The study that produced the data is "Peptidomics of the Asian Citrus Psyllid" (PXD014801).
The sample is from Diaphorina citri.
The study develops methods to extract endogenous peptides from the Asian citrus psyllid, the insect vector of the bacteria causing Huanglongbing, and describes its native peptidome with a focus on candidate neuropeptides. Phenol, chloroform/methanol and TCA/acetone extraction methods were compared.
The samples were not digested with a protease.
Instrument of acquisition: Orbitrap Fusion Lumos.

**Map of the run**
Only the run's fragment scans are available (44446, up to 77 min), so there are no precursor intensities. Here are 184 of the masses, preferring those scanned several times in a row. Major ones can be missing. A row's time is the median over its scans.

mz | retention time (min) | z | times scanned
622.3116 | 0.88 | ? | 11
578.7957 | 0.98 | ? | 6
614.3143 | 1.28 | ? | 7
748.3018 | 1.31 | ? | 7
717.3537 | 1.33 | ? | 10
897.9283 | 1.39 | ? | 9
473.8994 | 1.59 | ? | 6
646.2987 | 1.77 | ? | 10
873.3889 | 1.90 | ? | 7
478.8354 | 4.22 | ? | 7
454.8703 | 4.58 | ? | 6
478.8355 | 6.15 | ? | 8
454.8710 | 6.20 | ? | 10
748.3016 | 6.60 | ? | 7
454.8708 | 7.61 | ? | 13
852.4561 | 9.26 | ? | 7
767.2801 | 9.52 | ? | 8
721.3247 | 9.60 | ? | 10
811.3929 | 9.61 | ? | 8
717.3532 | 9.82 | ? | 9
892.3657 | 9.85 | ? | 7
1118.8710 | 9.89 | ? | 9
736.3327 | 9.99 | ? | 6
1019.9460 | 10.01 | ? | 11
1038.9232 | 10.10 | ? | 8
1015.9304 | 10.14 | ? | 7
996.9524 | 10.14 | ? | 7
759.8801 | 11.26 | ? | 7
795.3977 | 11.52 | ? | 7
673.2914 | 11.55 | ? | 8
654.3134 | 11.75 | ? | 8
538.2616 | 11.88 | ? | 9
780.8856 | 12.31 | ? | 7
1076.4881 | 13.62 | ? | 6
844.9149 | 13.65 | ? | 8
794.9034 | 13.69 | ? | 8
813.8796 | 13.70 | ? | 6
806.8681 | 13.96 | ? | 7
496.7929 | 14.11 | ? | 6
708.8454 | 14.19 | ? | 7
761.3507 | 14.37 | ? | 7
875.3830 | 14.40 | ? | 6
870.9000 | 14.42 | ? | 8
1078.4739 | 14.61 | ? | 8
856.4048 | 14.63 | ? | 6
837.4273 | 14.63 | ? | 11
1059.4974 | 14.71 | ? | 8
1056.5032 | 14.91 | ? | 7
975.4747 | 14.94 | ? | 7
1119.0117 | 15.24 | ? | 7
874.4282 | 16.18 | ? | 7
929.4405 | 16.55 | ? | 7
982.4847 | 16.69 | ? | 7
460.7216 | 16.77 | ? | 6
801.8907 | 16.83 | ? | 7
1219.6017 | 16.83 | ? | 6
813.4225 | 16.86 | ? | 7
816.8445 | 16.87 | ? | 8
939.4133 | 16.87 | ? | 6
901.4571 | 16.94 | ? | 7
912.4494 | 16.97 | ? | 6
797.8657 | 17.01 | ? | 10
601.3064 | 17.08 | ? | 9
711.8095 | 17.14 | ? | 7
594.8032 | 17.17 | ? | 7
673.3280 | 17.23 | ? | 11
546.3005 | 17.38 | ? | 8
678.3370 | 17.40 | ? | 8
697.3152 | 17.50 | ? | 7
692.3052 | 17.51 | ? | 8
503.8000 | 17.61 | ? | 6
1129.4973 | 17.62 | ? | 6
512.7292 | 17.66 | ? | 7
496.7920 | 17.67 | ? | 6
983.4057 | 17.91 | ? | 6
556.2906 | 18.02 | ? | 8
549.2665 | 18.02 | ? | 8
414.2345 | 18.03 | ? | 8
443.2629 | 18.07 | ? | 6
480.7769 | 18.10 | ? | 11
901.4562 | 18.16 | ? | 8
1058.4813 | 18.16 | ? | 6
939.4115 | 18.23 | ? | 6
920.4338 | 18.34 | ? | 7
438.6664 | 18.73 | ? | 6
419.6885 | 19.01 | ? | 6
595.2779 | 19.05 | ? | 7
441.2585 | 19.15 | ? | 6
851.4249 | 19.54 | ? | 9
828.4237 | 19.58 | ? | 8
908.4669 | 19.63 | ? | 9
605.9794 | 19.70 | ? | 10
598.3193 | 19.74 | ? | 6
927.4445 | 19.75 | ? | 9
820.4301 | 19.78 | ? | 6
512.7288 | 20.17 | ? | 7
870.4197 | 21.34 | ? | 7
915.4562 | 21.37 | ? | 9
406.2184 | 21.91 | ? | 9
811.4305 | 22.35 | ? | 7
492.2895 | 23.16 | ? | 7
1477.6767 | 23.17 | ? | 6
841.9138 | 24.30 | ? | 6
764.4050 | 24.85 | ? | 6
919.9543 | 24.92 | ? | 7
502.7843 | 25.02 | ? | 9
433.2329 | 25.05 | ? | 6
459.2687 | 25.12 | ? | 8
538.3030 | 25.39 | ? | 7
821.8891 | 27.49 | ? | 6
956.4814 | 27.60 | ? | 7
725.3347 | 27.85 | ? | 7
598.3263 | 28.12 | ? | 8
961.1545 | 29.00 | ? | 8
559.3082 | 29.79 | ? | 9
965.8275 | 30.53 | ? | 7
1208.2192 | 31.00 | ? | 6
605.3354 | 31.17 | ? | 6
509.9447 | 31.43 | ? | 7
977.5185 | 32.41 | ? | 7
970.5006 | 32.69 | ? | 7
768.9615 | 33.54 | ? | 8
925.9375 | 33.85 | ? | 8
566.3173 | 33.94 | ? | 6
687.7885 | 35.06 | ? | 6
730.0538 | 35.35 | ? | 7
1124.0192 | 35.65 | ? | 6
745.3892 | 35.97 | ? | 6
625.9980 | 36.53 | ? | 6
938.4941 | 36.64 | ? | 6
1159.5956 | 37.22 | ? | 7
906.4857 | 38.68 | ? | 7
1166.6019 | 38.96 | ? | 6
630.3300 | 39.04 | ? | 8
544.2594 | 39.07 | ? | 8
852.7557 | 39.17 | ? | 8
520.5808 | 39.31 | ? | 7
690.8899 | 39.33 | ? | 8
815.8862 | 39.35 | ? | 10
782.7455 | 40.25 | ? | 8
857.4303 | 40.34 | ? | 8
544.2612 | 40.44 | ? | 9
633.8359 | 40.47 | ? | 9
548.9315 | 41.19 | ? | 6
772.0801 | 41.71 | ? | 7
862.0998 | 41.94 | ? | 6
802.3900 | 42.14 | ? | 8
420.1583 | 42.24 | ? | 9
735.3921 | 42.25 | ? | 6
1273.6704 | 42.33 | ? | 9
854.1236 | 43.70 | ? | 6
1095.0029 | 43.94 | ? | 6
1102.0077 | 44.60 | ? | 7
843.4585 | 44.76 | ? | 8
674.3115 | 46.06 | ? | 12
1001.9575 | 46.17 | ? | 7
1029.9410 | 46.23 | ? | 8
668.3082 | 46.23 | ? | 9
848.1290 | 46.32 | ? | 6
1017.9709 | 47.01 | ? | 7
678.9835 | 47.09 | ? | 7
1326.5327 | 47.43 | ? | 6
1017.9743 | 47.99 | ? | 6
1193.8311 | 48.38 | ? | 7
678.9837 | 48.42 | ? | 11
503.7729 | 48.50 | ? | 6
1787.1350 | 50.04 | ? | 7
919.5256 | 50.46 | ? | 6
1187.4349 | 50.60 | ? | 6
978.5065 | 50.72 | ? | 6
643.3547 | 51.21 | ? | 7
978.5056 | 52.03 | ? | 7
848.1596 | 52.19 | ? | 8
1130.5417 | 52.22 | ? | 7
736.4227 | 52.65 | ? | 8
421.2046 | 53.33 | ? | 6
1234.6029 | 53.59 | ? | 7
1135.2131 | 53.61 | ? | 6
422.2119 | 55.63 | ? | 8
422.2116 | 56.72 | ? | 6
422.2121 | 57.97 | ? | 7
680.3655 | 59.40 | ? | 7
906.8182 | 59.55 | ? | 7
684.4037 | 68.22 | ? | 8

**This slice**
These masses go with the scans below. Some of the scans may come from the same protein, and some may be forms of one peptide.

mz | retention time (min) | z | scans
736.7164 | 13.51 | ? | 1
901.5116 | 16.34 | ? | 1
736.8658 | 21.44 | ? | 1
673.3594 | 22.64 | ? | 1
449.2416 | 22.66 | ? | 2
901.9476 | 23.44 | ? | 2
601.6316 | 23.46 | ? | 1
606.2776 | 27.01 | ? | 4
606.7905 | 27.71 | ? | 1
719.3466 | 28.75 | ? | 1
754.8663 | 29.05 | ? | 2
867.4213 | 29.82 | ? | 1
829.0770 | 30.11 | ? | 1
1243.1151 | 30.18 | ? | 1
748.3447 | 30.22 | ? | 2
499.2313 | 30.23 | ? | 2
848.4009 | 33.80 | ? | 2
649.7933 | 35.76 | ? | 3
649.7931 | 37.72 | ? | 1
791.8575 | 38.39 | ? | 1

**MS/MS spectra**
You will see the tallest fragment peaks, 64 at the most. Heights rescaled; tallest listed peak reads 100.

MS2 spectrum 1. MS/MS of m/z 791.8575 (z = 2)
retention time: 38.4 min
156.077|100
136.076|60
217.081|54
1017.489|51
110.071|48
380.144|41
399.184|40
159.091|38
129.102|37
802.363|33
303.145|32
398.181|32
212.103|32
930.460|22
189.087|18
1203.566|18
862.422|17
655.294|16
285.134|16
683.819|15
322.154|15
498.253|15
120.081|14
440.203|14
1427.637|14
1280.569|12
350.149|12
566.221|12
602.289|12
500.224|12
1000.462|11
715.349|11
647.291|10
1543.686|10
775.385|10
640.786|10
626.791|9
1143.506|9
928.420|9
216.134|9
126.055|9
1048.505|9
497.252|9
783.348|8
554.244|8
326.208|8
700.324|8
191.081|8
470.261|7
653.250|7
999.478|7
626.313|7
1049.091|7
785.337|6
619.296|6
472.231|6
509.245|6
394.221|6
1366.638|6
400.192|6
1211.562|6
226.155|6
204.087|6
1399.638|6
Annotated peaks:
ion	m/z
y1	156.077
y2	303.145
y3	440.203
y4	554.244
y5	655.294
y6	802.363
y7	930.460
y8	1017.489
y8^2+	509.245
y9	1203.566
y9^2+	602.289
y10	1366.638
y10^2+	683.819
b2	217.081
b3	380.144
b4	566.221
b5	653.250
b7	928.420
b9	1143.506
b10	1280.569
b10^2+	640.786
b11	1427.637
y2-18	285.134
y6-17	785.337
y8-18	999.478
y8-17	1000.462
a2	189.087
a11	1399.638
precursor-17^2+	783.348
internal SK	216.134
internal YW-28	322.154
internal YW	350.149
internal FTNH	500.224
immonium H	110.071
immonium F	120.081
immonium Y	136.076
immonium W	159.091
Putative IDs:
#1 SEYWSKFTNHFH (0.99)
From: Uncharacterized protein LOC108253501 (LOC108253501, A0A1S4ELN8)

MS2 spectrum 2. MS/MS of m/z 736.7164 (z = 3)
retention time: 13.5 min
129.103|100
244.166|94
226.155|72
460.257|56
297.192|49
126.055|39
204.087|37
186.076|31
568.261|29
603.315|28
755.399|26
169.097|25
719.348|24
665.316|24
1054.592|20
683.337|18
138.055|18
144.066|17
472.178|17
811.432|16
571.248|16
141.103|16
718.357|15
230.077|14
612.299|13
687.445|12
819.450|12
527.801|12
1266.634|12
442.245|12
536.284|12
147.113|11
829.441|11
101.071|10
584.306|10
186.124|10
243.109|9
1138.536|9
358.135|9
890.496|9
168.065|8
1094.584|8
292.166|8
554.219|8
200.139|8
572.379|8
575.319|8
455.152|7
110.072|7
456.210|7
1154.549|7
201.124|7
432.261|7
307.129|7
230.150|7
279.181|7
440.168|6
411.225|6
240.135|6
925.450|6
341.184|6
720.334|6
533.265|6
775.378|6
Annotated peaks:
ion	m/z
y1	147.113
y2	244.166
y8	829.441
y10	1054.592
y10^2+	527.801
y14^2+	755.399
y15^2+	819.450
b2	230.077
b3	358.135
b4	472.178
b5	571.248
b8	925.450
b10	1154.549
y1-18	129.103
y2-18	226.155
y8-18	811.432
b4-17	455.152
b5-17	554.219
internal AKP	297.192
internal PETQ	456.210
internal PKEDAA	612.299
immonium Q	101.071
Putative IDs:
#1 DNQNVKPETQPKEDAAAKPK (0.99)
From: Histone H1-III-like (LOC113468330, A0A3Q0IXJ2)

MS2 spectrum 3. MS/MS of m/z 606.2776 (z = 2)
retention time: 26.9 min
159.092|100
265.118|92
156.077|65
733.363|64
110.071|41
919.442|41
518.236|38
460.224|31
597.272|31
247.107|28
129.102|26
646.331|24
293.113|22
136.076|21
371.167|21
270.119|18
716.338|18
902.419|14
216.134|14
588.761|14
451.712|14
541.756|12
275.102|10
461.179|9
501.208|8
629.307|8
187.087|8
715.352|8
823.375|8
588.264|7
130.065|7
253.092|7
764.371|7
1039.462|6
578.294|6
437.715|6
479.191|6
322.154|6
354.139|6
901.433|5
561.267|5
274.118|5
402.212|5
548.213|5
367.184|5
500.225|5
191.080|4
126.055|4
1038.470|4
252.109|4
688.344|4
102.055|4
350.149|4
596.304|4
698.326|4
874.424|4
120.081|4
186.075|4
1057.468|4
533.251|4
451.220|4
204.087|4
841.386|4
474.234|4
Annotated peaks:
ion	m/z
y1	156.077
y2	270.119
y3	371.167
y4	518.236
y5	646.331
y6	733.363
y6^2+	367.184
y7	919.442
y7^2+	460.224
y8^2+	541.756
b2	293.113
b3	479.191
b6	841.386
y2-18	252.109
y2-17	253.092
y3-17	354.139
y4-18	500.225
y4-17	501.208
y5-17	629.307
y6-18	715.352
y6-17	716.338
y7-18	901.433
y7-17	902.419
y7-18^2+	451.220
y7-17^2+	451.712
b2-18	275.102
b3-18	461.179
b4-18	548.213
b6-18	823.375
b8-18	1038.470
a1	102.055
a2	265.118
precursor-18^2+	597.272
internal SK	216.134
internal WS	274.118
internal YW-28	322.154
internal YW	350.149
internal WSK	402.212
immonium H	110.071
immonium F	120.081
immonium Y	136.076
immonium W	159.092
Putative IDs:
#1 EYWSKFTNH (0.99)
From: Uncharacterized protein LOC108253501 (LOC108253501, A0A1S4ELN8)

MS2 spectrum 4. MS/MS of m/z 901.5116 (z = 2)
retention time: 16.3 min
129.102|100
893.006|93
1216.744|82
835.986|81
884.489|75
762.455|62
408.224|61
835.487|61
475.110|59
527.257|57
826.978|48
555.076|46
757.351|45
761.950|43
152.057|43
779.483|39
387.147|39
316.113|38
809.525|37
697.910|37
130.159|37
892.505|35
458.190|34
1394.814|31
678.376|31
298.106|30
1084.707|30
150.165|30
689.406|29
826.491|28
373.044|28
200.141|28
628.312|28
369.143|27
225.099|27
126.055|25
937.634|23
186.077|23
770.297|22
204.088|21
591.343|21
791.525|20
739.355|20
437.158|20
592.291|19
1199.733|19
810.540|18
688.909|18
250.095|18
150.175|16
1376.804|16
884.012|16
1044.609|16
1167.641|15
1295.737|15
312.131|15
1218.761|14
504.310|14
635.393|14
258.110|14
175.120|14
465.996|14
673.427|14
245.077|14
Annotated peaks:
ion	m/z
y3	408.224
y5	635.393
y10	1216.744
y14^2+	779.483
b2	245.077
b3	316.113
b4	387.147
b5	458.190
b11	1167.641
b12	1295.737
b13	1394.814
b13^2+	697.910
b14^2+	761.950
b15^2+	835.487
y10-17	1199.733
b3-18	298.106
b4-18	369.143
b13-18	1376.804
b13-18^2+	688.909
b15-18^2+	826.491
b15-17^2+	826.978
precursor-18^2+	892.505
precursor-17^2+	893.006
internal DAA	258.110
b13-18^2+ isotope	689.406
b14^2+ isotope	762.455
b15^2+ isotope	835.986
Putative IDs:
#1 EDAAAKPKKVEKVKFN (0.99)
From: Histone H1-III-like (LOC113468330, A0A3Q0IXJ2)

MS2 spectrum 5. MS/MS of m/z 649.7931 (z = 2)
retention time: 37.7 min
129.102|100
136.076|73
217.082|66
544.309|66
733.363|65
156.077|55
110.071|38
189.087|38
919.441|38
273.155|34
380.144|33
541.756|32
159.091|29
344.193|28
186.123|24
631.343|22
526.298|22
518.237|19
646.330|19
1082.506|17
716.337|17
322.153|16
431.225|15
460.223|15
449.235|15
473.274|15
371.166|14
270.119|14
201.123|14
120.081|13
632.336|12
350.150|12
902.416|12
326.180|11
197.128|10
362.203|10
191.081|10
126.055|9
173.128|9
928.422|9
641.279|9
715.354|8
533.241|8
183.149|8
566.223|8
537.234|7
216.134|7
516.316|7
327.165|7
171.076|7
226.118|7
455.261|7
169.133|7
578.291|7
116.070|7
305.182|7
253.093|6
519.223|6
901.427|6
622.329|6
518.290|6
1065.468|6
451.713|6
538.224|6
Against scan 3, this peptide measures about 87.03 Da heavier. Recurring here: that scan's y2, y3, y4, y5, y6, y7, y7^2+ and y8^2+. Shifted by that mass: that scan's b2 to 380.144 (b3 here), b3 to 566.223 (b4 here), b6 to 928.422 (b7 here).
Annotated peaks:
ion	m/z
y1	156.077
y2	270.119
y3	371.166
y4	518.237
y5	646.330
y6	733.363
y7	919.441
y7^2+	460.223
y8	1082.506
y8^2+	541.756
b2	217.082
b3	380.144
b4	566.223
b7	928.422
y2-17	253.093
y6-18	715.354
y6-17	716.337
y7-18	901.427
y7-17	902.416
y7-17^2+	451.713
y8-17	1065.468
y8-17^2+	533.241
a2	189.087
precursor-17^2+	641.279
internal SK	216.134
internal YW-28	322.153
internal YW	350.150
immonium H	110.071
immonium F	120.081
immonium Y	136.076
immonium W	159.091
Putative IDs:
#1 SEYWSKFTNH (0.99)
From: Uncharacterized protein LOC108253501 (LOC108253501, A0A1S4ELN8)

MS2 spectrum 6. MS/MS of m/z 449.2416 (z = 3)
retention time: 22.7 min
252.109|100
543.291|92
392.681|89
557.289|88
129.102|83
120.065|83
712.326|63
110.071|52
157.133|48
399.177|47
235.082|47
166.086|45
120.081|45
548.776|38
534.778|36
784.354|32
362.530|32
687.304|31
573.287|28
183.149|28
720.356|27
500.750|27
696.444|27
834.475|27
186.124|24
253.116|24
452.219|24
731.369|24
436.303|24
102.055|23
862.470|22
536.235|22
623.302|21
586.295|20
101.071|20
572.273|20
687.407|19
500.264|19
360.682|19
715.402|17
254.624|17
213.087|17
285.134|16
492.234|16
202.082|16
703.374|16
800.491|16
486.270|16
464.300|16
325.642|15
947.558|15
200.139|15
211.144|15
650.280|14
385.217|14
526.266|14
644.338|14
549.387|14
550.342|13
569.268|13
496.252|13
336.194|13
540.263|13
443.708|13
Annotated peaks:
ion	m/z
y1	120.065
y6	696.444
b2	252.109
b3	399.177
b4	536.235
b5	650.280
b5^2+	325.642
b7^2+	452.219
b8^2+	500.750
b9^2+	557.289
y1-18	102.055
b2-17	235.082
b7-17^2+	443.708
b8-17^2+	492.234
b9-17^2+	548.776
internal PRPI	464.300
immonium H	110.071
immonium F	120.081
Putative IDs:
#1 NHFHNPRPIIT (0.99)
From: Uncharacterized protein LOC108253501 (LOC108253501, A0A1S4ELN8)

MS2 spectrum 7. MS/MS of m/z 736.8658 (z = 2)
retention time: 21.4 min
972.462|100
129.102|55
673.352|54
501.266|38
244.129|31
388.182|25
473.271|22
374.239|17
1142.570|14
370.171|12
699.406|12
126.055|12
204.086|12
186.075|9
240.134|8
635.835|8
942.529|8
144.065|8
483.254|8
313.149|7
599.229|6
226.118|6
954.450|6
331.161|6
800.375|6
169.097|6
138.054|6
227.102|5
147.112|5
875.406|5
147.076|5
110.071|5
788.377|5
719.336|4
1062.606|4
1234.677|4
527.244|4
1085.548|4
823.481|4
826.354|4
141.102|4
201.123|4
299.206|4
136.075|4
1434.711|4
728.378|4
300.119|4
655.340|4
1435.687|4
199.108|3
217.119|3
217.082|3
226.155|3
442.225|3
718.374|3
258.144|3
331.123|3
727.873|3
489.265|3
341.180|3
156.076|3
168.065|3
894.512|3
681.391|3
Annotated peaks:
ion	m/z
y1	147.112
y4	374.239
y5	489.265
y7	673.352
y8	788.377
y9	875.406
y10	972.462
y11	1085.548
y12	1142.570
y13^2+	635.835
b3	331.161
b4	388.182
b5	501.266
b8	800.375
y1-18	129.102
y3-18	299.206
y7-18	655.340
y10-18	954.450
b3-18	313.149
b4-18	370.171
b5-18	483.254
a5	473.271
internal DK	244.129
internal PSD	300.119
internal PSDGGI	527.244
internal PSDPSD	599.229
Putative IDs:
#1 SDKGLPSDPSDGGIK (0.99)
From: Protein TFG isoform X1 (LOC103506133, A0A1S3CVP0)

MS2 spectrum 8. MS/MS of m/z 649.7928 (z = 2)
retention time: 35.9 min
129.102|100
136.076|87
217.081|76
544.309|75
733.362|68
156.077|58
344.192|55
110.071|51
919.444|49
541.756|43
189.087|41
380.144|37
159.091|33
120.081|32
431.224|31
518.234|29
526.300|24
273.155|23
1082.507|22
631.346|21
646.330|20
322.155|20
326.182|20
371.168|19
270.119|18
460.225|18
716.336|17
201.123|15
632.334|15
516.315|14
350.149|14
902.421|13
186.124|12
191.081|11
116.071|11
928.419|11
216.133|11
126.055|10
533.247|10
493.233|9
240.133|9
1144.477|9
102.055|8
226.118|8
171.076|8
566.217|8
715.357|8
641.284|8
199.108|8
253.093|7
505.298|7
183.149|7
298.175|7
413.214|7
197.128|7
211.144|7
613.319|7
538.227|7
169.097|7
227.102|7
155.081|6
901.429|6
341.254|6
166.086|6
The same precursor as scan 5, but 2 min earlier. Shared peaks include that scan's y3, y4, y5, y6, y7, y7^2+, y8 and y8^2+.
Annotated peaks:
ion	m/z
y1	156.077
y2	270.119
y3	371.168
y4	518.234
y5	646.330
y6	733.362
y7	919.444
y7^2+	460.225
y8	1082.507
y8^2+	541.756
b2	217.081
b3	380.144
b7	928.419
y2-17	253.093
y6-18	715.357
y6-17	716.336
y7-18	901.429
y7-17	902.421
y8-17^2+	533.247
a2	189.087
precursor-17^2+	641.284
internal SK	216.133
internal YW-28	322.155
internal YW	350.149
immonium E	102.055
immonium H	110.071
immonium F	120.081
immonium Y	136.076
immonium W	159.091
Putative IDs:
#1 SEYWSKFTNH (0.99)
From: Uncharacterized protein LOC108253501 (LOC108253501, A0A1S4ELN8)

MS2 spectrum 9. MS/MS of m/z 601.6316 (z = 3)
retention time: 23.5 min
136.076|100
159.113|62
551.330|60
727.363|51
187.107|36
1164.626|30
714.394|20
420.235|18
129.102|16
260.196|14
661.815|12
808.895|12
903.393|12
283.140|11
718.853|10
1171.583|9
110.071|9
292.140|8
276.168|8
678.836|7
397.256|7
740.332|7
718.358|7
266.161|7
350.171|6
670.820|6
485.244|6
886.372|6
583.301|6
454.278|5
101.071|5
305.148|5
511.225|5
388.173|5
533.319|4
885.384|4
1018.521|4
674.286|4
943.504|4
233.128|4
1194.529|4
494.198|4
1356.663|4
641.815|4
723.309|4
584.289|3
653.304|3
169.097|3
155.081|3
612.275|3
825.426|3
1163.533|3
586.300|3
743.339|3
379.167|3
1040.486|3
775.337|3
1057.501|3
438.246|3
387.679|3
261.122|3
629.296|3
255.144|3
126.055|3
Annotated peaks:
ion	m/z
y2	260.196
y3	397.256
y4	454.278
y5	551.330
y5^2+	276.168
y6	714.394
y8	943.504
y11	1171.583
y11^2+	586.300
y13	1356.663
y13^2+	678.836
y14^2+	727.363
y14^3+	485.244
y15^2+	808.895
b2	187.107
b3	350.171
y7-17	825.426
y12-17^2+	641.815
y14-18^2+	718.358
y14-17^2+	718.853
b2-18	169.097
a2	159.113
internal PG	155.081
internal YP-28	233.128
internal YP	261.122
internal HK	266.161
internal PGQ	283.140
internal PGH	292.140
internal PGHK	420.235
internal PGQGGN	511.225
immonium Q	101.071
immonium H	110.071
immonium Y	136.076
Putative IDs:
#1 SVYPGQGGNTQYPGHKI (0.99)
From: Protein TFG isoform X1 (LOC103506133, A0A1S3CVP0)

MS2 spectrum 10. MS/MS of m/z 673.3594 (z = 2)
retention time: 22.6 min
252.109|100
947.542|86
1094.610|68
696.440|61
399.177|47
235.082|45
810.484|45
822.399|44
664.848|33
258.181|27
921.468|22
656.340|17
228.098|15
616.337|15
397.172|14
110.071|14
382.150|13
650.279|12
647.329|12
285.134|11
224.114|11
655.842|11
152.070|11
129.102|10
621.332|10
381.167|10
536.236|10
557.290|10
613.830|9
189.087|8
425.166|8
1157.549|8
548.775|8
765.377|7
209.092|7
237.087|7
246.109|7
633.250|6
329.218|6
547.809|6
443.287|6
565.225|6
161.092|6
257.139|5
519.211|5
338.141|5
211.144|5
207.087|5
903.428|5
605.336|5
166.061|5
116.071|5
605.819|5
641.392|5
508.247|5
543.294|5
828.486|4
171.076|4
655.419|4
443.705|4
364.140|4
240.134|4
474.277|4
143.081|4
The same neutral mass as scan 6, at another charge and at about the same time. Shared peaks include that scan's b2, b3, b4, b5, b9^2+ and y6.
Annotated peaks:
ion	m/z
y4	443.287
y6	696.440
y7	810.484
y8	947.542
y8^2+	474.277
y9	1094.610
y9^2+	547.809
y10^2+	616.337
b2	252.109
b3	399.177
b4	536.236
b5	650.279
b7	903.428
b9^2+	557.290
b10^2+	613.830
b2-17	235.082
b3-18	381.167
b3-17	382.150
b4-17	519.211
b5-17	633.250
b7-17^2+	443.705
b9-17^2+	548.775
a2	224.114
precursor-17^2+	664.848
internal PI	211.144
internal HF-28	257.139
internal HF	285.134
immonium H	110.071
Putative IDs:
#1 NHFHNPRPIIT (0.99)
From: Uncharacterized protein LOC108253501 (LOC108253501, A0A1S4ELN8)

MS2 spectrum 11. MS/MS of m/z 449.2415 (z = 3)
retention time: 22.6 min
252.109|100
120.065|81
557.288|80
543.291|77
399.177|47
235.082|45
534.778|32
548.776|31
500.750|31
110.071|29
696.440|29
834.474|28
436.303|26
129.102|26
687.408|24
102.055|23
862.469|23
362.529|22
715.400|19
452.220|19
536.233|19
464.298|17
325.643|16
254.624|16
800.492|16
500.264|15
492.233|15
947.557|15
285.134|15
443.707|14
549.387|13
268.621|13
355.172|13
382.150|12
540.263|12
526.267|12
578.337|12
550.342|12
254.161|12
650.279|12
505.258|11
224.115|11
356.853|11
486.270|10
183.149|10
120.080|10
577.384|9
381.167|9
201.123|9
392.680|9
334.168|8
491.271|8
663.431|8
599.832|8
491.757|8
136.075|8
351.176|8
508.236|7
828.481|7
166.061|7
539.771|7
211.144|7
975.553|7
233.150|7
The same precursor as scan 6 and at about the same time. Recurring here: scan 6's b4, b5, b5^2+, b7^2+, b8^2+, b9^2+, y1 and y6.
Annotated peaks:
ion	m/z
y1	120.065
y2	233.150
y6	696.440
b2	252.109
b3	399.177
b4	536.233
b4^2+	268.621
b5	650.279
b5^2+	325.643
b7^2+	452.220
b8^2+	500.750
b9^2+	557.288
y1-18	102.055
b2-17	235.082
b3-18	381.167
b3-17	382.150
b7-17^2+	443.707
b8-17^2+	492.233
b9-17^2+	548.776
a2	224.115
internal PI-28	183.149
internal PI	211.144
internal PR	254.161
internal HF	285.134
internal PRPI	464.298
internal PRPII	577.384
immonium H	110.071
immonium F	120.080
Putative IDs:
#1 NHFHNPRPIIT (0.99)
From: Uncharacterized protein LOC108253501 (LOC108253501, A0A1S4ELN8)

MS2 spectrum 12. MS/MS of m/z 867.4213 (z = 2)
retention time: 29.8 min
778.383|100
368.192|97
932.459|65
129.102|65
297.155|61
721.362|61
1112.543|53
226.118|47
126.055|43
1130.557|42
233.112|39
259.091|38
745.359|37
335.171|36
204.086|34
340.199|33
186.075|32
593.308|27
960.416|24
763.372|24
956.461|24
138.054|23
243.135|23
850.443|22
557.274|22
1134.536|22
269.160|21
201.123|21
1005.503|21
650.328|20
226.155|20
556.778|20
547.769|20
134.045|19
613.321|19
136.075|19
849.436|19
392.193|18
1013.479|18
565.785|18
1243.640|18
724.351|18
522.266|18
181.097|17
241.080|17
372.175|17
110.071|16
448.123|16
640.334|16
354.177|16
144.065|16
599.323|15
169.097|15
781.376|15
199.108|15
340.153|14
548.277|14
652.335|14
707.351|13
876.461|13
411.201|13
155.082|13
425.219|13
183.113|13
Annotated peaks:
ion	m/z
y1	134.045
y2	233.112
y9	956.461
y10	1013.479
b2	169.097
b3	226.118
b4	297.155
b5	368.192
b7	522.266
b8	593.308
b9	650.328
b10	721.362
b11	778.383
b13	932.459
b15	1130.557
b16	1243.640
b15-18	1112.543
a4	269.160
a5	340.199
internal PG	155.082
internal PT-18	181.097
internal PT	199.108
internal EE-18	241.080
internal IE	243.135
internal EE	259.091
internal PGAGA	354.177
internal IEE	372.175
internal PGAGAG	411.201
Putative IDs:
#1 APGAAPGAGAGPGPTIEEVD (0.99)
From: Heat shock 70 kDa protein cognate 4 (LOC103522980, A0A1S3DSA6)

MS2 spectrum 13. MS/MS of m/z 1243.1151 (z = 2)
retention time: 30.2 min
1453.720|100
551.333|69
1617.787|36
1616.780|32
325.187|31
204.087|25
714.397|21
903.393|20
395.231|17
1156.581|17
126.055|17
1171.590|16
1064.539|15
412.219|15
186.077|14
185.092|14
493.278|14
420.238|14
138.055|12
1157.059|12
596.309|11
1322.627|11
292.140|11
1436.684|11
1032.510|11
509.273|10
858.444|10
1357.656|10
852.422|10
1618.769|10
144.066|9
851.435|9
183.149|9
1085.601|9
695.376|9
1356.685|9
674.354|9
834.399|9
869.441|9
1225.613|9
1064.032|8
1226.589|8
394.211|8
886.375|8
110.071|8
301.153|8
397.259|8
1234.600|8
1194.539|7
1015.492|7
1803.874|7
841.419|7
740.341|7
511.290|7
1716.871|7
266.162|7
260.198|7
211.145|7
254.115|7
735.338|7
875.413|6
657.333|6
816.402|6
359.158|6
Relative to scan 9, the neutral mass is about 682.34 Da heavier. Recurring here: that scan's y2, y3, y5, y6, y11 and y13. Moved by the same mass: scan 9's b2 to 869.441 (b9 here), b3 to 1032.510 (b10 here).
Annotated peaks:
ion	m/z
y2	260.198
y3	397.259
y5	551.333
y6	714.397
y11	1171.590
y13	1356.685
y14	1453.720
y15	1616.780
y16^2+	858.444
y20^2+	1064.032
b4	359.158
b9	869.441
b10	1032.510
y14-17	1436.684
b3-18	254.115
b9-18	851.435
b9-17	852.422
b10-17	1015.492
precursor-17^2+	1234.600
internal PI-28	183.149
internal SP	185.092
internal PI	211.145
internal HK	266.162
internal PGH	292.140
internal NSV	301.153
internal PIN	325.187
internal PSPI	395.231
internal SPIN	412.219
internal PGHK	420.238
internal PSPIN	509.273
internal PINSV	511.290
internal PSPINS	596.309
internal PINSVY	674.354
immonium H	110.071
y20^2+ isotope	1064.539
y15 isotope	1617.787
Putative IDs:
#1 SSPSPINSVYPGQGGNTQYPGHKI (0.90)
From: Protein TFG isoform X1 (LOC103506133, A0A1S3CVP0)

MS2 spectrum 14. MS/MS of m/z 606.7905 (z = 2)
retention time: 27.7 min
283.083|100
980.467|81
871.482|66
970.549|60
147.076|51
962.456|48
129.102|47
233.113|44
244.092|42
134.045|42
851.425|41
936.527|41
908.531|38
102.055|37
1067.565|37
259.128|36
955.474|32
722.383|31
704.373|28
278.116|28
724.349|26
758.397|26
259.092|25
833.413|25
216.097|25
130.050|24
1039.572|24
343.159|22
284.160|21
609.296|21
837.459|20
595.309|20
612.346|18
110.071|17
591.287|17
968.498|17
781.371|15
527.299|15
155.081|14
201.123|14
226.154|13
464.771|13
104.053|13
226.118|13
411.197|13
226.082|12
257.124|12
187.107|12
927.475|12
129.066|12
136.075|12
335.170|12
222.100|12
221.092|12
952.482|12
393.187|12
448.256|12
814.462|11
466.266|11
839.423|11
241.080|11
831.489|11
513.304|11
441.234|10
Against scan 12, this peptide measures about 521.26 Da lighter. The peaks in common include scan 12's y1 and y2. Moved by the same mass: scan 12's b9 to 129.066 (b2 here), b11 to 257.124 (b4 here), b13 to 411.197 (b6 here), b15 to 609.296 (b8 here), b16 to 722.383 (b9 here).
Annotated peaks:
ion	m/z
y1	134.045
y2	233.113
b2	129.066
b4	257.124
b6	411.197
b8	609.296
b9	722.383
b10	851.425
b11	980.467
b6-18	393.187
b8-18	591.287
b9-18	704.373
b10-18	833.413
b11-18	962.456
internal AGP	226.118
internal PTIE	441.234
internal PGPTI	466.266
internal PGPTIE	595.309
immonium E	102.055
Putative IDs:
#1 AGAGPGPTIEEVD (0.99)
From: Heat shock 70 kDa protein cognate 4 (LOC103522980, A0A1S3DSA6)

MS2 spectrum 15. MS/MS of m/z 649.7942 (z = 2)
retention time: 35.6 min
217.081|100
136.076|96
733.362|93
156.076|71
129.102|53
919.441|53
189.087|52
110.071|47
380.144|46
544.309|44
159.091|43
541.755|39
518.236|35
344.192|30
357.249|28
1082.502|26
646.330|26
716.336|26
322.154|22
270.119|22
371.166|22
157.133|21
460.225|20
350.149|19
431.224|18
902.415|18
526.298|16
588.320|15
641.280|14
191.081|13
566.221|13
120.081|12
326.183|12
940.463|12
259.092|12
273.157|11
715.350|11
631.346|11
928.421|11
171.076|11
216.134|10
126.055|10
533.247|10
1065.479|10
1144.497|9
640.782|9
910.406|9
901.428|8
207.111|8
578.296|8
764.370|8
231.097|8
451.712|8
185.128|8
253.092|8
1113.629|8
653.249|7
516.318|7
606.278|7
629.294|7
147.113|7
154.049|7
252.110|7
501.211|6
The same precursor as scan 5, but 2 min earlier. Shared peaks include scan 5's y3, y4, y5, y6, y7, y7^2+, y8 and y8^2+.
Annotated peaks:
ion	m/z
y1	156.076
y2	270.119
y3	371.166
y4	518.236
y5	646.330
y6	733.362
y7	919.441
y7^2+	460.225
y8	1082.502
y8^2+	541.755
y9^2+	606.278
b2	217.081
b3	380.144
b4	566.221
b5	653.249
b7	928.421
y2-18	252.110
y2-17	253.092
y4-17	501.211
y6-18	715.350
y6-17	716.336
y7-18	901.428
y7-17	902.415
y7-17^2+	451.712
y8-17	1065.479
y8-17^2+	533.247
b7-18	910.406
a2	189.087
precursor-18^2+	640.782
precursor-17^2+	641.280
internal SK	216.134
internal YW-28	322.154
internal YW	350.149
immonium H	110.071
immonium F	120.081
immonium Y	136.076
immonium W	159.091
Putative IDs:
#1 SEYWSKFTNH (0.99)
From: Uncharacterized protein LOC108253501 (LOC108253501, A0A1S4ELN8)

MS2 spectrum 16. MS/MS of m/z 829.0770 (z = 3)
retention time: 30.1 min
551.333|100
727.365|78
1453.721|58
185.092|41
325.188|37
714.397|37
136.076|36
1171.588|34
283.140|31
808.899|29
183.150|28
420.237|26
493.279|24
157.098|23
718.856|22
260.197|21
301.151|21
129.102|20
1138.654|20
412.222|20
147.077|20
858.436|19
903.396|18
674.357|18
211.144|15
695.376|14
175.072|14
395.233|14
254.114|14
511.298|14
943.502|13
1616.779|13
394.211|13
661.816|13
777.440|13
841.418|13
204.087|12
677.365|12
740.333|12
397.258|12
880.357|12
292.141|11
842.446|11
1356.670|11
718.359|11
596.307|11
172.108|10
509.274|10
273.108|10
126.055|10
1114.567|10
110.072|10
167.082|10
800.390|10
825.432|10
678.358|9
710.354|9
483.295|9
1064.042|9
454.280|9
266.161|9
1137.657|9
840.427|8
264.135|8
The same neutral mass as scan 13, at another charge and at about the same time. Recurring here: scan 13's y5, y6, y11, y13, y14, y15, y16^2+ and y20^2+.
Annotated peaks:
ion	m/z
y2	260.197
y3	397.258
y4	454.280
y5	551.333
y6	714.397
y7	842.446
y8	943.502
y10	1114.567
y11	1171.588
y13	1356.670
y14	1453.721
y14^2+	727.365
y15	1616.779
y15^2+	808.899
y16^2+	858.436
y20^2+	1064.042
b2	175.072
y7-17	825.432
y14-18^2+	718.359
y14-17^2+	718.856
y15-17^2+	800.390
b3-18	254.114
a2	147.077
internal SP-28	157.098
internal SP-18	167.082
internal PI-28	183.150
internal SP	185.092
internal PI	211.144
internal HK	266.161
internal PGQ	283.140
internal PGH	292.141
internal NSV	301.151
internal PIN	325.188
internal PSPI	395.233
internal SPIN	412.222
internal PGHK	420.237
internal PSPIN	509.274
internal PSPINS	596.307
internal PINSVY	674.357
immonium H	110.072
immonium Y	136.076
Putative IDs:
#1 SSPSPINSVYPGQGGNTQYPGHKI (0.99)
From: Protein TFG isoform X1 (LOC103506133, A0A1S3CVP0)

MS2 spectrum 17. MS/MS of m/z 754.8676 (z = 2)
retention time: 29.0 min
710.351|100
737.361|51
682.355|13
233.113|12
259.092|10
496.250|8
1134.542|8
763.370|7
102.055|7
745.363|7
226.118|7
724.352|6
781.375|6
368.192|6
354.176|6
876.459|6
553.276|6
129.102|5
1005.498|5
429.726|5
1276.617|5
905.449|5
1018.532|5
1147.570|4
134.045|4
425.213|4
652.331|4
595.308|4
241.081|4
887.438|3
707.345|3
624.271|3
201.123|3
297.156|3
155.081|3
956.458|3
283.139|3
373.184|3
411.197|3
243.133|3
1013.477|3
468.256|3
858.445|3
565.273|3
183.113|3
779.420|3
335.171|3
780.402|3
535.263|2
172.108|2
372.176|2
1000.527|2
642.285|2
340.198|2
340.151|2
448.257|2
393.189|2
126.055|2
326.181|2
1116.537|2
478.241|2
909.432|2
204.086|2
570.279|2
Relative to scan 12, this peptide measures about 225.11 Da lighter. Shared peaks include that scan's y1, y2, y9 and y10. Shifted by that mass: that scan's b7 to 297.156 (b4 here), b8 to 368.192 (b5 here), b9 to 425.213 (b6 here), b10 to 496.250 (b7 here), b11 to 553.276 (b8 here).
Annotated peaks:
ion	m/z
y1	134.045
y2	233.113
y9	956.458
y10	1013.477
b4	297.156
b5	368.192
b6	425.213
b7	496.250
b8	553.276
b10	707.345
b12	905.449
b13	1018.532
b14	1147.570
b15	1276.617
b7-18	478.241
b8-18	535.263
b12-18	887.438
b13-18	1000.527
a5	340.198
a7	468.256
internal APG	226.118
internal PGAG	283.139
internal PGAGA	354.176
internal IEE	372.176
internal PGAGAG	411.197
internal PTIEE	570.279
internal PGPTIE	595.308
immonium E	102.055
Putative IDs:
#1 AAPGAGAGPGPTIEEVD (0.99)
From: Heat shock 70 kDa protein cognate 4 (LOC103522980, A0A1S3DSA6)

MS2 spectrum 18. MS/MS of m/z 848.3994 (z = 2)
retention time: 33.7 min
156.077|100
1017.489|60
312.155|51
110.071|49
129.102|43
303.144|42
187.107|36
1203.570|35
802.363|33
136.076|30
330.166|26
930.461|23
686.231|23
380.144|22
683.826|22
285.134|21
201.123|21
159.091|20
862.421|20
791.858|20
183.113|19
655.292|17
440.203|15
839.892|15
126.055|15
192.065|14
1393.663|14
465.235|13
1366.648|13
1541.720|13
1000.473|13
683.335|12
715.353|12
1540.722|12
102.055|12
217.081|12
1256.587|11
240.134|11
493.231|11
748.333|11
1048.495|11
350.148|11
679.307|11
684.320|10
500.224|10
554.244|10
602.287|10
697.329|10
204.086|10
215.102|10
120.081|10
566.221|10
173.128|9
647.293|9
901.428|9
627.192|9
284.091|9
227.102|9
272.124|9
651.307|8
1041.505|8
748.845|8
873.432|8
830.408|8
Relative to scan 1, the neutral mass is about 113.08 Da heavier. Shared peaks include that scan's y4, y5, y6, y7, y8, y9, y9^2+ and y10^2+. Moved by the same mass: that scan's b2 to 330.166 (b3 here), b3 to 493.231 (b4 here), b4 to 679.307 (b5 here), b7 to 1041.505 (b8 here), b9 to 1256.587 (b10 here).
Annotated peaks:
ion	m/z
y1	156.077
y2	303.144
y3	440.203
y4	554.244
y5	655.292
y6	802.363
y7	930.461
y8	1017.489
y9	1203.570
y9^2+	602.287
y10^2+	683.826
y11^2+	748.333
y12^2+	791.858
b2	201.123
b3	330.166
b4	493.231
b5	679.307
b8	1041.505
b10	1256.587
b11	1393.663
b11^2+	697.329
b12	1540.722
y2-18	285.134
y8-17	1000.473
b2-18	183.113
b3-18	312.155
a2	173.128
a4	465.235
precursor-17^2+	839.892
internal SE	217.081
internal YW	350.148
internal SEY	380.144
internal FTNH	500.224
internal SEYW	566.221
immonium E	102.055
immonium H	110.071
immonium F	120.081
immonium Y	136.076
immonium W	159.091
b12 isotope	1541.720
Putative IDs:
#1 ISEYWSKFTNHFH (0.99)
From: Uncharacterized protein LOC108253501 (LOC108253501, A0A1S4ELN8)

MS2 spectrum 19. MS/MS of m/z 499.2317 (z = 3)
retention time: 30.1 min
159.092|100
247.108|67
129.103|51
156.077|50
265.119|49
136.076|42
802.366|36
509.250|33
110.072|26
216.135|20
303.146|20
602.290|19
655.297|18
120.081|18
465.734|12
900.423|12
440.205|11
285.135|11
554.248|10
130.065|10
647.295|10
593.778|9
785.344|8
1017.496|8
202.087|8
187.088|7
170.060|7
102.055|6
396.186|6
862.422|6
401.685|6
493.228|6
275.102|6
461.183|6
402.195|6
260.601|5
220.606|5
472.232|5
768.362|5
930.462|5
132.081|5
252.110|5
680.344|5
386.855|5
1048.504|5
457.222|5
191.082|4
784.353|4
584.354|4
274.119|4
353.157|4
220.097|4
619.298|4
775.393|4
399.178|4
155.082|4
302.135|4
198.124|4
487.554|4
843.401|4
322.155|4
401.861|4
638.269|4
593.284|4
Against scan 1, the neutral mass is about 87.03 Da lighter. Shared peaks include that scan's y3, y4, y5, y6, y7, y8, y8^2+ and y9^2+.
Annotated peaks:
ion	m/z
y1	156.077
y2	303.146
y3	440.205
y3^2+	220.606
y4	554.248
y5	655.297
y6	802.366
y6^2+	401.685
y7	930.462
y7^2+	465.734
y8	1017.496
y8^2+	509.250
y9^2+	602.290
y9^3+	401.861
y2-18	285.135
y5-17	638.269
y6-18	784.353
y6-17	785.344
y7-17^2+	457.222
y9-18^2+	593.284
y9-17^2+	593.778
b2-18	275.102
b3-18	461.183
a1	102.055
a2	265.119
precursor-18^3+	493.228
internal SK-18	198.124
internal SK	216.135
internal NH	252.110
internal WS	274.119
internal TNH	353.157
internal NHF	399.178
immonium H	110.072
immonium F	120.081
immonium Y	136.076
immonium W	159.092
y9^3+ isotope	402.195
Putative IDs:
#1 EYWSKFTNHFH (0.99)
From: Uncharacterized protein LOC108253501 (LOC108253501, A0A1S4ELN8)

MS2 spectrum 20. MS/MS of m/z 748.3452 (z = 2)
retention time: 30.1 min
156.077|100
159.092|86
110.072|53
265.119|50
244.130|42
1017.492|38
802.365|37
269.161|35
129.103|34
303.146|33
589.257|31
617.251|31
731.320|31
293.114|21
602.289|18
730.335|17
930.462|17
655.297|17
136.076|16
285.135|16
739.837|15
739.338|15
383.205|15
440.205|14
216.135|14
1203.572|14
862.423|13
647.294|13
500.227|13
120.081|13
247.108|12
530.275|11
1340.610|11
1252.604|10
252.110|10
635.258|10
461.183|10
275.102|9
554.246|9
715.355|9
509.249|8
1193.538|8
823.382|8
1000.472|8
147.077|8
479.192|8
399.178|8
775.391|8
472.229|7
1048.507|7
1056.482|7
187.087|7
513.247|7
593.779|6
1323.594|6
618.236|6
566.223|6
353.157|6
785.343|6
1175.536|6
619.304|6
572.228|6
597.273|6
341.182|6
The same neutral mass as scan 19, at another charge and at about the same time. Recurring here: that scan's y3, y4, y5, y6, y7, y8, y8^2+ and y9^2+.
Annotated peaks:
ion	m/z
y1	156.077
y2	303.146
y3	440.205
y4	554.246
y5	655.297
y6	802.365
y7	930.462
y8	1017.492
y8^2+	509.249
y9	1203.572
y9^2+	602.289
b2	293.114
b3	479.192
b4	566.223
b8	1056.482
b9	1193.538
b9^2+	597.273
b10	1340.610
y2-18	285.135
y6-17	785.343
y8-17	1000.472
y9-17^2+	593.779
b2-18	275.102
b3-18	461.183
b6-18	823.382
b9-18	1175.536
b10-17	1323.594
a2	265.119
precursor-18^2+	739.338
internal SK	216.135
internal NH	252.110
internal TNH	353.157
internal NHF	399.178
internal FTNH	500.227
immonium H	110.072
immonium F	120.081
immonium Y	136.076
immonium W	159.092
precursor-18^2+ isotope	739.837
Putative IDs:
#1 EYWSKFTNHFH (0.99)
From: Uncharacterized protein LOC108253501 (LOC108253501, A0A1S4ELN8)

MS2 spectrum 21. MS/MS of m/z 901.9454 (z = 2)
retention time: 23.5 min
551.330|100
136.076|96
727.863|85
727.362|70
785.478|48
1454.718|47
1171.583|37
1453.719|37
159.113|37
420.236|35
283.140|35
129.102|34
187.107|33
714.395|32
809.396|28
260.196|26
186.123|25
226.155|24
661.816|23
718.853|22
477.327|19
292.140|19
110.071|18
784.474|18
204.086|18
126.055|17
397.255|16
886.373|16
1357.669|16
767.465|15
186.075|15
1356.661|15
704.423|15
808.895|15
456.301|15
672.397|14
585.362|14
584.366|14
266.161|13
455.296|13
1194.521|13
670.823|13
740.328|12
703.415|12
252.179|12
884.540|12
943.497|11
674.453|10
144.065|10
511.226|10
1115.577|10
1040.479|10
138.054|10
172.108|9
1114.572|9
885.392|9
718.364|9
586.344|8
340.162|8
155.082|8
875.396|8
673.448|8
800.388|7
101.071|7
The same neutral mass as scan 9, at another charge and at about the same time. The peaks in common include that scan's y3, y5, y6, y8, y11, y13, y14^2+ and y15^2+.
Annotated peaks:
ion	m/z
y2	260.196
y3	397.255
y5	551.330
y6	714.395
y8	943.497
y10	1114.572
y11	1171.583
y13	1356.661
y14	1453.719
y14^2+	727.362
y15^2+	808.895
b2	187.107
y14-18^2+	718.364
y14-17^2+	718.853
y15-17^2+	800.388
a2	159.113
internal PG	155.082
internal HK	266.161
internal PGQ	283.140
internal PGH	292.140
internal PGQG	340.162
internal PGHK	420.236
internal PGQGGN	511.226
immonium Q	101.071
immonium H	110.071
immonium Y	136.076
y14^2+ isotope	727.863
y15^2+ isotope	809.396
y10 isotope	1115.577
y13 isotope	1357.669
y14 isotope	1454.718
Putative IDs:
#1 SVYPGQGGNTQYPGHKI (0.99)
From: Protein TFG isoform X1 (LOC103506133, A0A1S3CVP0)

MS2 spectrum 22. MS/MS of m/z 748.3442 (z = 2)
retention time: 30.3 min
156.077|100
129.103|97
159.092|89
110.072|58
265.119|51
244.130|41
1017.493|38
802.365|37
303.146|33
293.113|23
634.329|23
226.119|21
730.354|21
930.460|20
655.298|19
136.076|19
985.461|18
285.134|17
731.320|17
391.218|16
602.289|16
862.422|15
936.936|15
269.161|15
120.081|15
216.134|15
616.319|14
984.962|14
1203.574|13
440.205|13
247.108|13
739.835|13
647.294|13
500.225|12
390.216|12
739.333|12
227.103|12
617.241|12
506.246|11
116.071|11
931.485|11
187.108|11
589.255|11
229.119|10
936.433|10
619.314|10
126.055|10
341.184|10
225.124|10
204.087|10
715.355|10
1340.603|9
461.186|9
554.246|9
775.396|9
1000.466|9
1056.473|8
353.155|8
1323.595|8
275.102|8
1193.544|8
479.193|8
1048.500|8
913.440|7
Same neutral mass as scan 19, at another charge and at about the same time. Recurring here: scan 19's y2, y3, y4, y5, y6, y7, y8 and y9^2+.
Annotated peaks:
ion	m/z
y1	156.077
y2	303.146
y3	440.205
y4	554.246
y5	655.298
y6	802.365
y7	930.460
y8	1017.493
y9	1203.574
y9^2+	602.289
b2	293.113
b3	479.193
b8	1056.473
b9	1193.544
b10	1340.603
y2-18	285.134
y7-17	913.440
y8-17	1000.466
b2-18	275.102
b3-18	461.186
b10-17	1323.595
a2	265.119
precursor-18^2+	739.333
precursor-17^2+	739.835
internal SK	216.134
internal TNH	353.155
internal FTNH	500.225
immonium H	110.072
immonium F	120.081
immonium Y	136.076
immonium W	159.092
Putative IDs:
#1 EYWSKFTNHFH (0.99)
From: Uncharacterized protein LOC108253501 (LOC108253501, A0A1S4ELN8)

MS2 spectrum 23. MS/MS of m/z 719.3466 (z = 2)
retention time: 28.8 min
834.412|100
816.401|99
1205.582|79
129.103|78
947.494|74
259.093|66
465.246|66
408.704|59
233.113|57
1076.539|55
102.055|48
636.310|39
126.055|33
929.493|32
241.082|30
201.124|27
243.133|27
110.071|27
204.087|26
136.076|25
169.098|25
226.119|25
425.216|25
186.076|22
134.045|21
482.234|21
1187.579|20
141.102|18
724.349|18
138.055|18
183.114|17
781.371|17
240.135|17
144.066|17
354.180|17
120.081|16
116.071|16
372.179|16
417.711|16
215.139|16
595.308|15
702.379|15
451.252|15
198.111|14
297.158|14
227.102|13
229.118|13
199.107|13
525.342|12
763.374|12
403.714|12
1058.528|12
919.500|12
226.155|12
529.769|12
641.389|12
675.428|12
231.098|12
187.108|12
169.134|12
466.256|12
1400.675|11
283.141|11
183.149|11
Relative to scan 17, the neutral mass is about 71.04 Da lighter. The peaks in common include scan 17's y1 and y2. Shifted by that mass: that scan's b4 to 226.119 (b3 here), b5 to 297.158 (b4 here), b6 to 354.180 (b5 here), b7 to 425.216 (b6 here), b8 to 482.234 (b7 here).
Annotated peaks:
ion	m/z
y1	134.045
y2	233.113
b2	169.098
b3	226.119
b4	297.158
b5	354.180
b6	425.216
b7	482.234
b9	636.310
b11	834.412
b12	947.494
b13	1076.539
b14	1205.582
b11-18	816.401
b12-18	929.493
b13-18	1058.528
b14-18	1187.579
a2	141.102
a12	919.500
internal PT	199.107
internal EV-28	201.124
internal TI	215.139
internal EV	229.118
internal EE-28	231.098
internal EE-18	241.082
internal IE	243.133
internal EE	259.093
internal PGAG	283.141
internal IEE	372.179
internal PGPTIE	595.308
immonium E	102.055
Putative IDs:
#1 APGAGAGPGPTIEEVD (0.98)
From: Heat shock 70 kDa protein cognate 4 (LOC103522980, A0A1S3DSA6)

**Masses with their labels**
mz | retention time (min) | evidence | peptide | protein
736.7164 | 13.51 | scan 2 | DNQNVKPETQPKEDAAAKPK | Histone H1-III-like (A0A3Q0IXJ2)
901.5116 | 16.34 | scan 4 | EDAAAKPKKVEKVKFN | Histone H1-III-like (A0A3Q0IXJ2)
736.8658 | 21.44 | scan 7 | SDKGLPSDPSDGGIK | Protein TFG isoform X1 (A0A1S3CVP0)
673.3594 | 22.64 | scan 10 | NHFHNPRPIIT | Uncharacterized protein LOC108253501 (A0A1S4ELN8)
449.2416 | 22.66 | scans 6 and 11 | NHFHNPRPIIT | Uncharacterized protein LOC108253501 (A0A1S4ELN8)
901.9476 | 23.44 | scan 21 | SVYPGQGGNTQYPGHKI | Protein TFG isoform X1 (A0A1S3CVP0)
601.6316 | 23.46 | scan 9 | SVYPGQGGNTQYPGHKI | Protein TFG isoform X1 (A0A1S3CVP0)
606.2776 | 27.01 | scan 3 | EYWSKFTNH | Uncharacterized protein LOC108253501 (A0A1S4ELN8)
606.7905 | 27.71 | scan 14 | AGAGPGPTIEEVD | Heat shock 70 kDa protein cognate 4 (A0A1S3DSA6)
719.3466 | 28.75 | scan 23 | APGAGAGPGPTIEEVD | Heat shock 70 kDa protein cognate 4 (A0A1S3DSA6)
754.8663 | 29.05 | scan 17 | AAPGAGAGPGPTIEEVD | Heat shock 70 kDa protein cognate 4 (A0A1S3DSA6)
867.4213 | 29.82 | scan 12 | APGAAPGAGAGPGPTIEEVD | Heat shock 70 kDa protein cognate 4 (A0A1S3DSA6)
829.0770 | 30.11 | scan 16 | SSPSPINSVYPGQGGNTQYPGHKI | Protein TFG isoform X1 (A0A1S3CVP0)
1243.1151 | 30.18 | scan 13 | SSPSPINSVYPGQGGNTQYPGHKI | Protein TFG isoform X1 (A0A1S3CVP0)
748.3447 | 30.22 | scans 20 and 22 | EYWSKFTNHFH | Uncharacterized protein LOC108253501 (A0A1S4ELN8)
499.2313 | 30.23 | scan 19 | EYWSKFTNHFH | Uncharacterized protein LOC108253501 (A0A1S4ELN8)
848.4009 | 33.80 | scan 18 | ISEYWSKFTNHFH | Uncharacterized protein LOC108253501 (A0A1S4ELN8)
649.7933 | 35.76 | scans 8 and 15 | SEYWSKFTNH | Uncharacterized protein LOC108253501 (A0A1S4ELN8)
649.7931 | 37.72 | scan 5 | SEYWSKFTNH | Uncharacterized protein LOC108253501 (A0A1S4ELN8)
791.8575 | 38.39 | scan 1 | SEYWSKFTNHFH | Uncharacterized protein LOC108253501 (A0A1S4ELN8)

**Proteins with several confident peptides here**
- Scans 1, 3, 5, 6, 8, 10, 11, 15, 18, 19, 20 and 22: 6 peptides of Uncharacterized protein LOC108253501 (LOC108253501, A0A1S4ELN8). These scans cover residues 25-44 of its 245 residues.
- Scans 2 and 4: 2 peptides of Histone H1-III-like (LOC113468330, A0A3Q0IXJ2). These scans cover residues 68-95 of its 114 residues.
- Scans 7, 9, 13, 16 and 21: 3 peptides of Protein TFG isoform X1 (LOC103506133, A0A1S3CVP0). These scans cover residues 195-209 and 313-336 of its 336 residues.
- Scans 12, 14, 17 and 23: 4 peptides of Heat shock 70 kDa protein cognate 4 (LOC103522980, A0A1S3DSA6). These scans cover residues 310-329 of its 329 residues.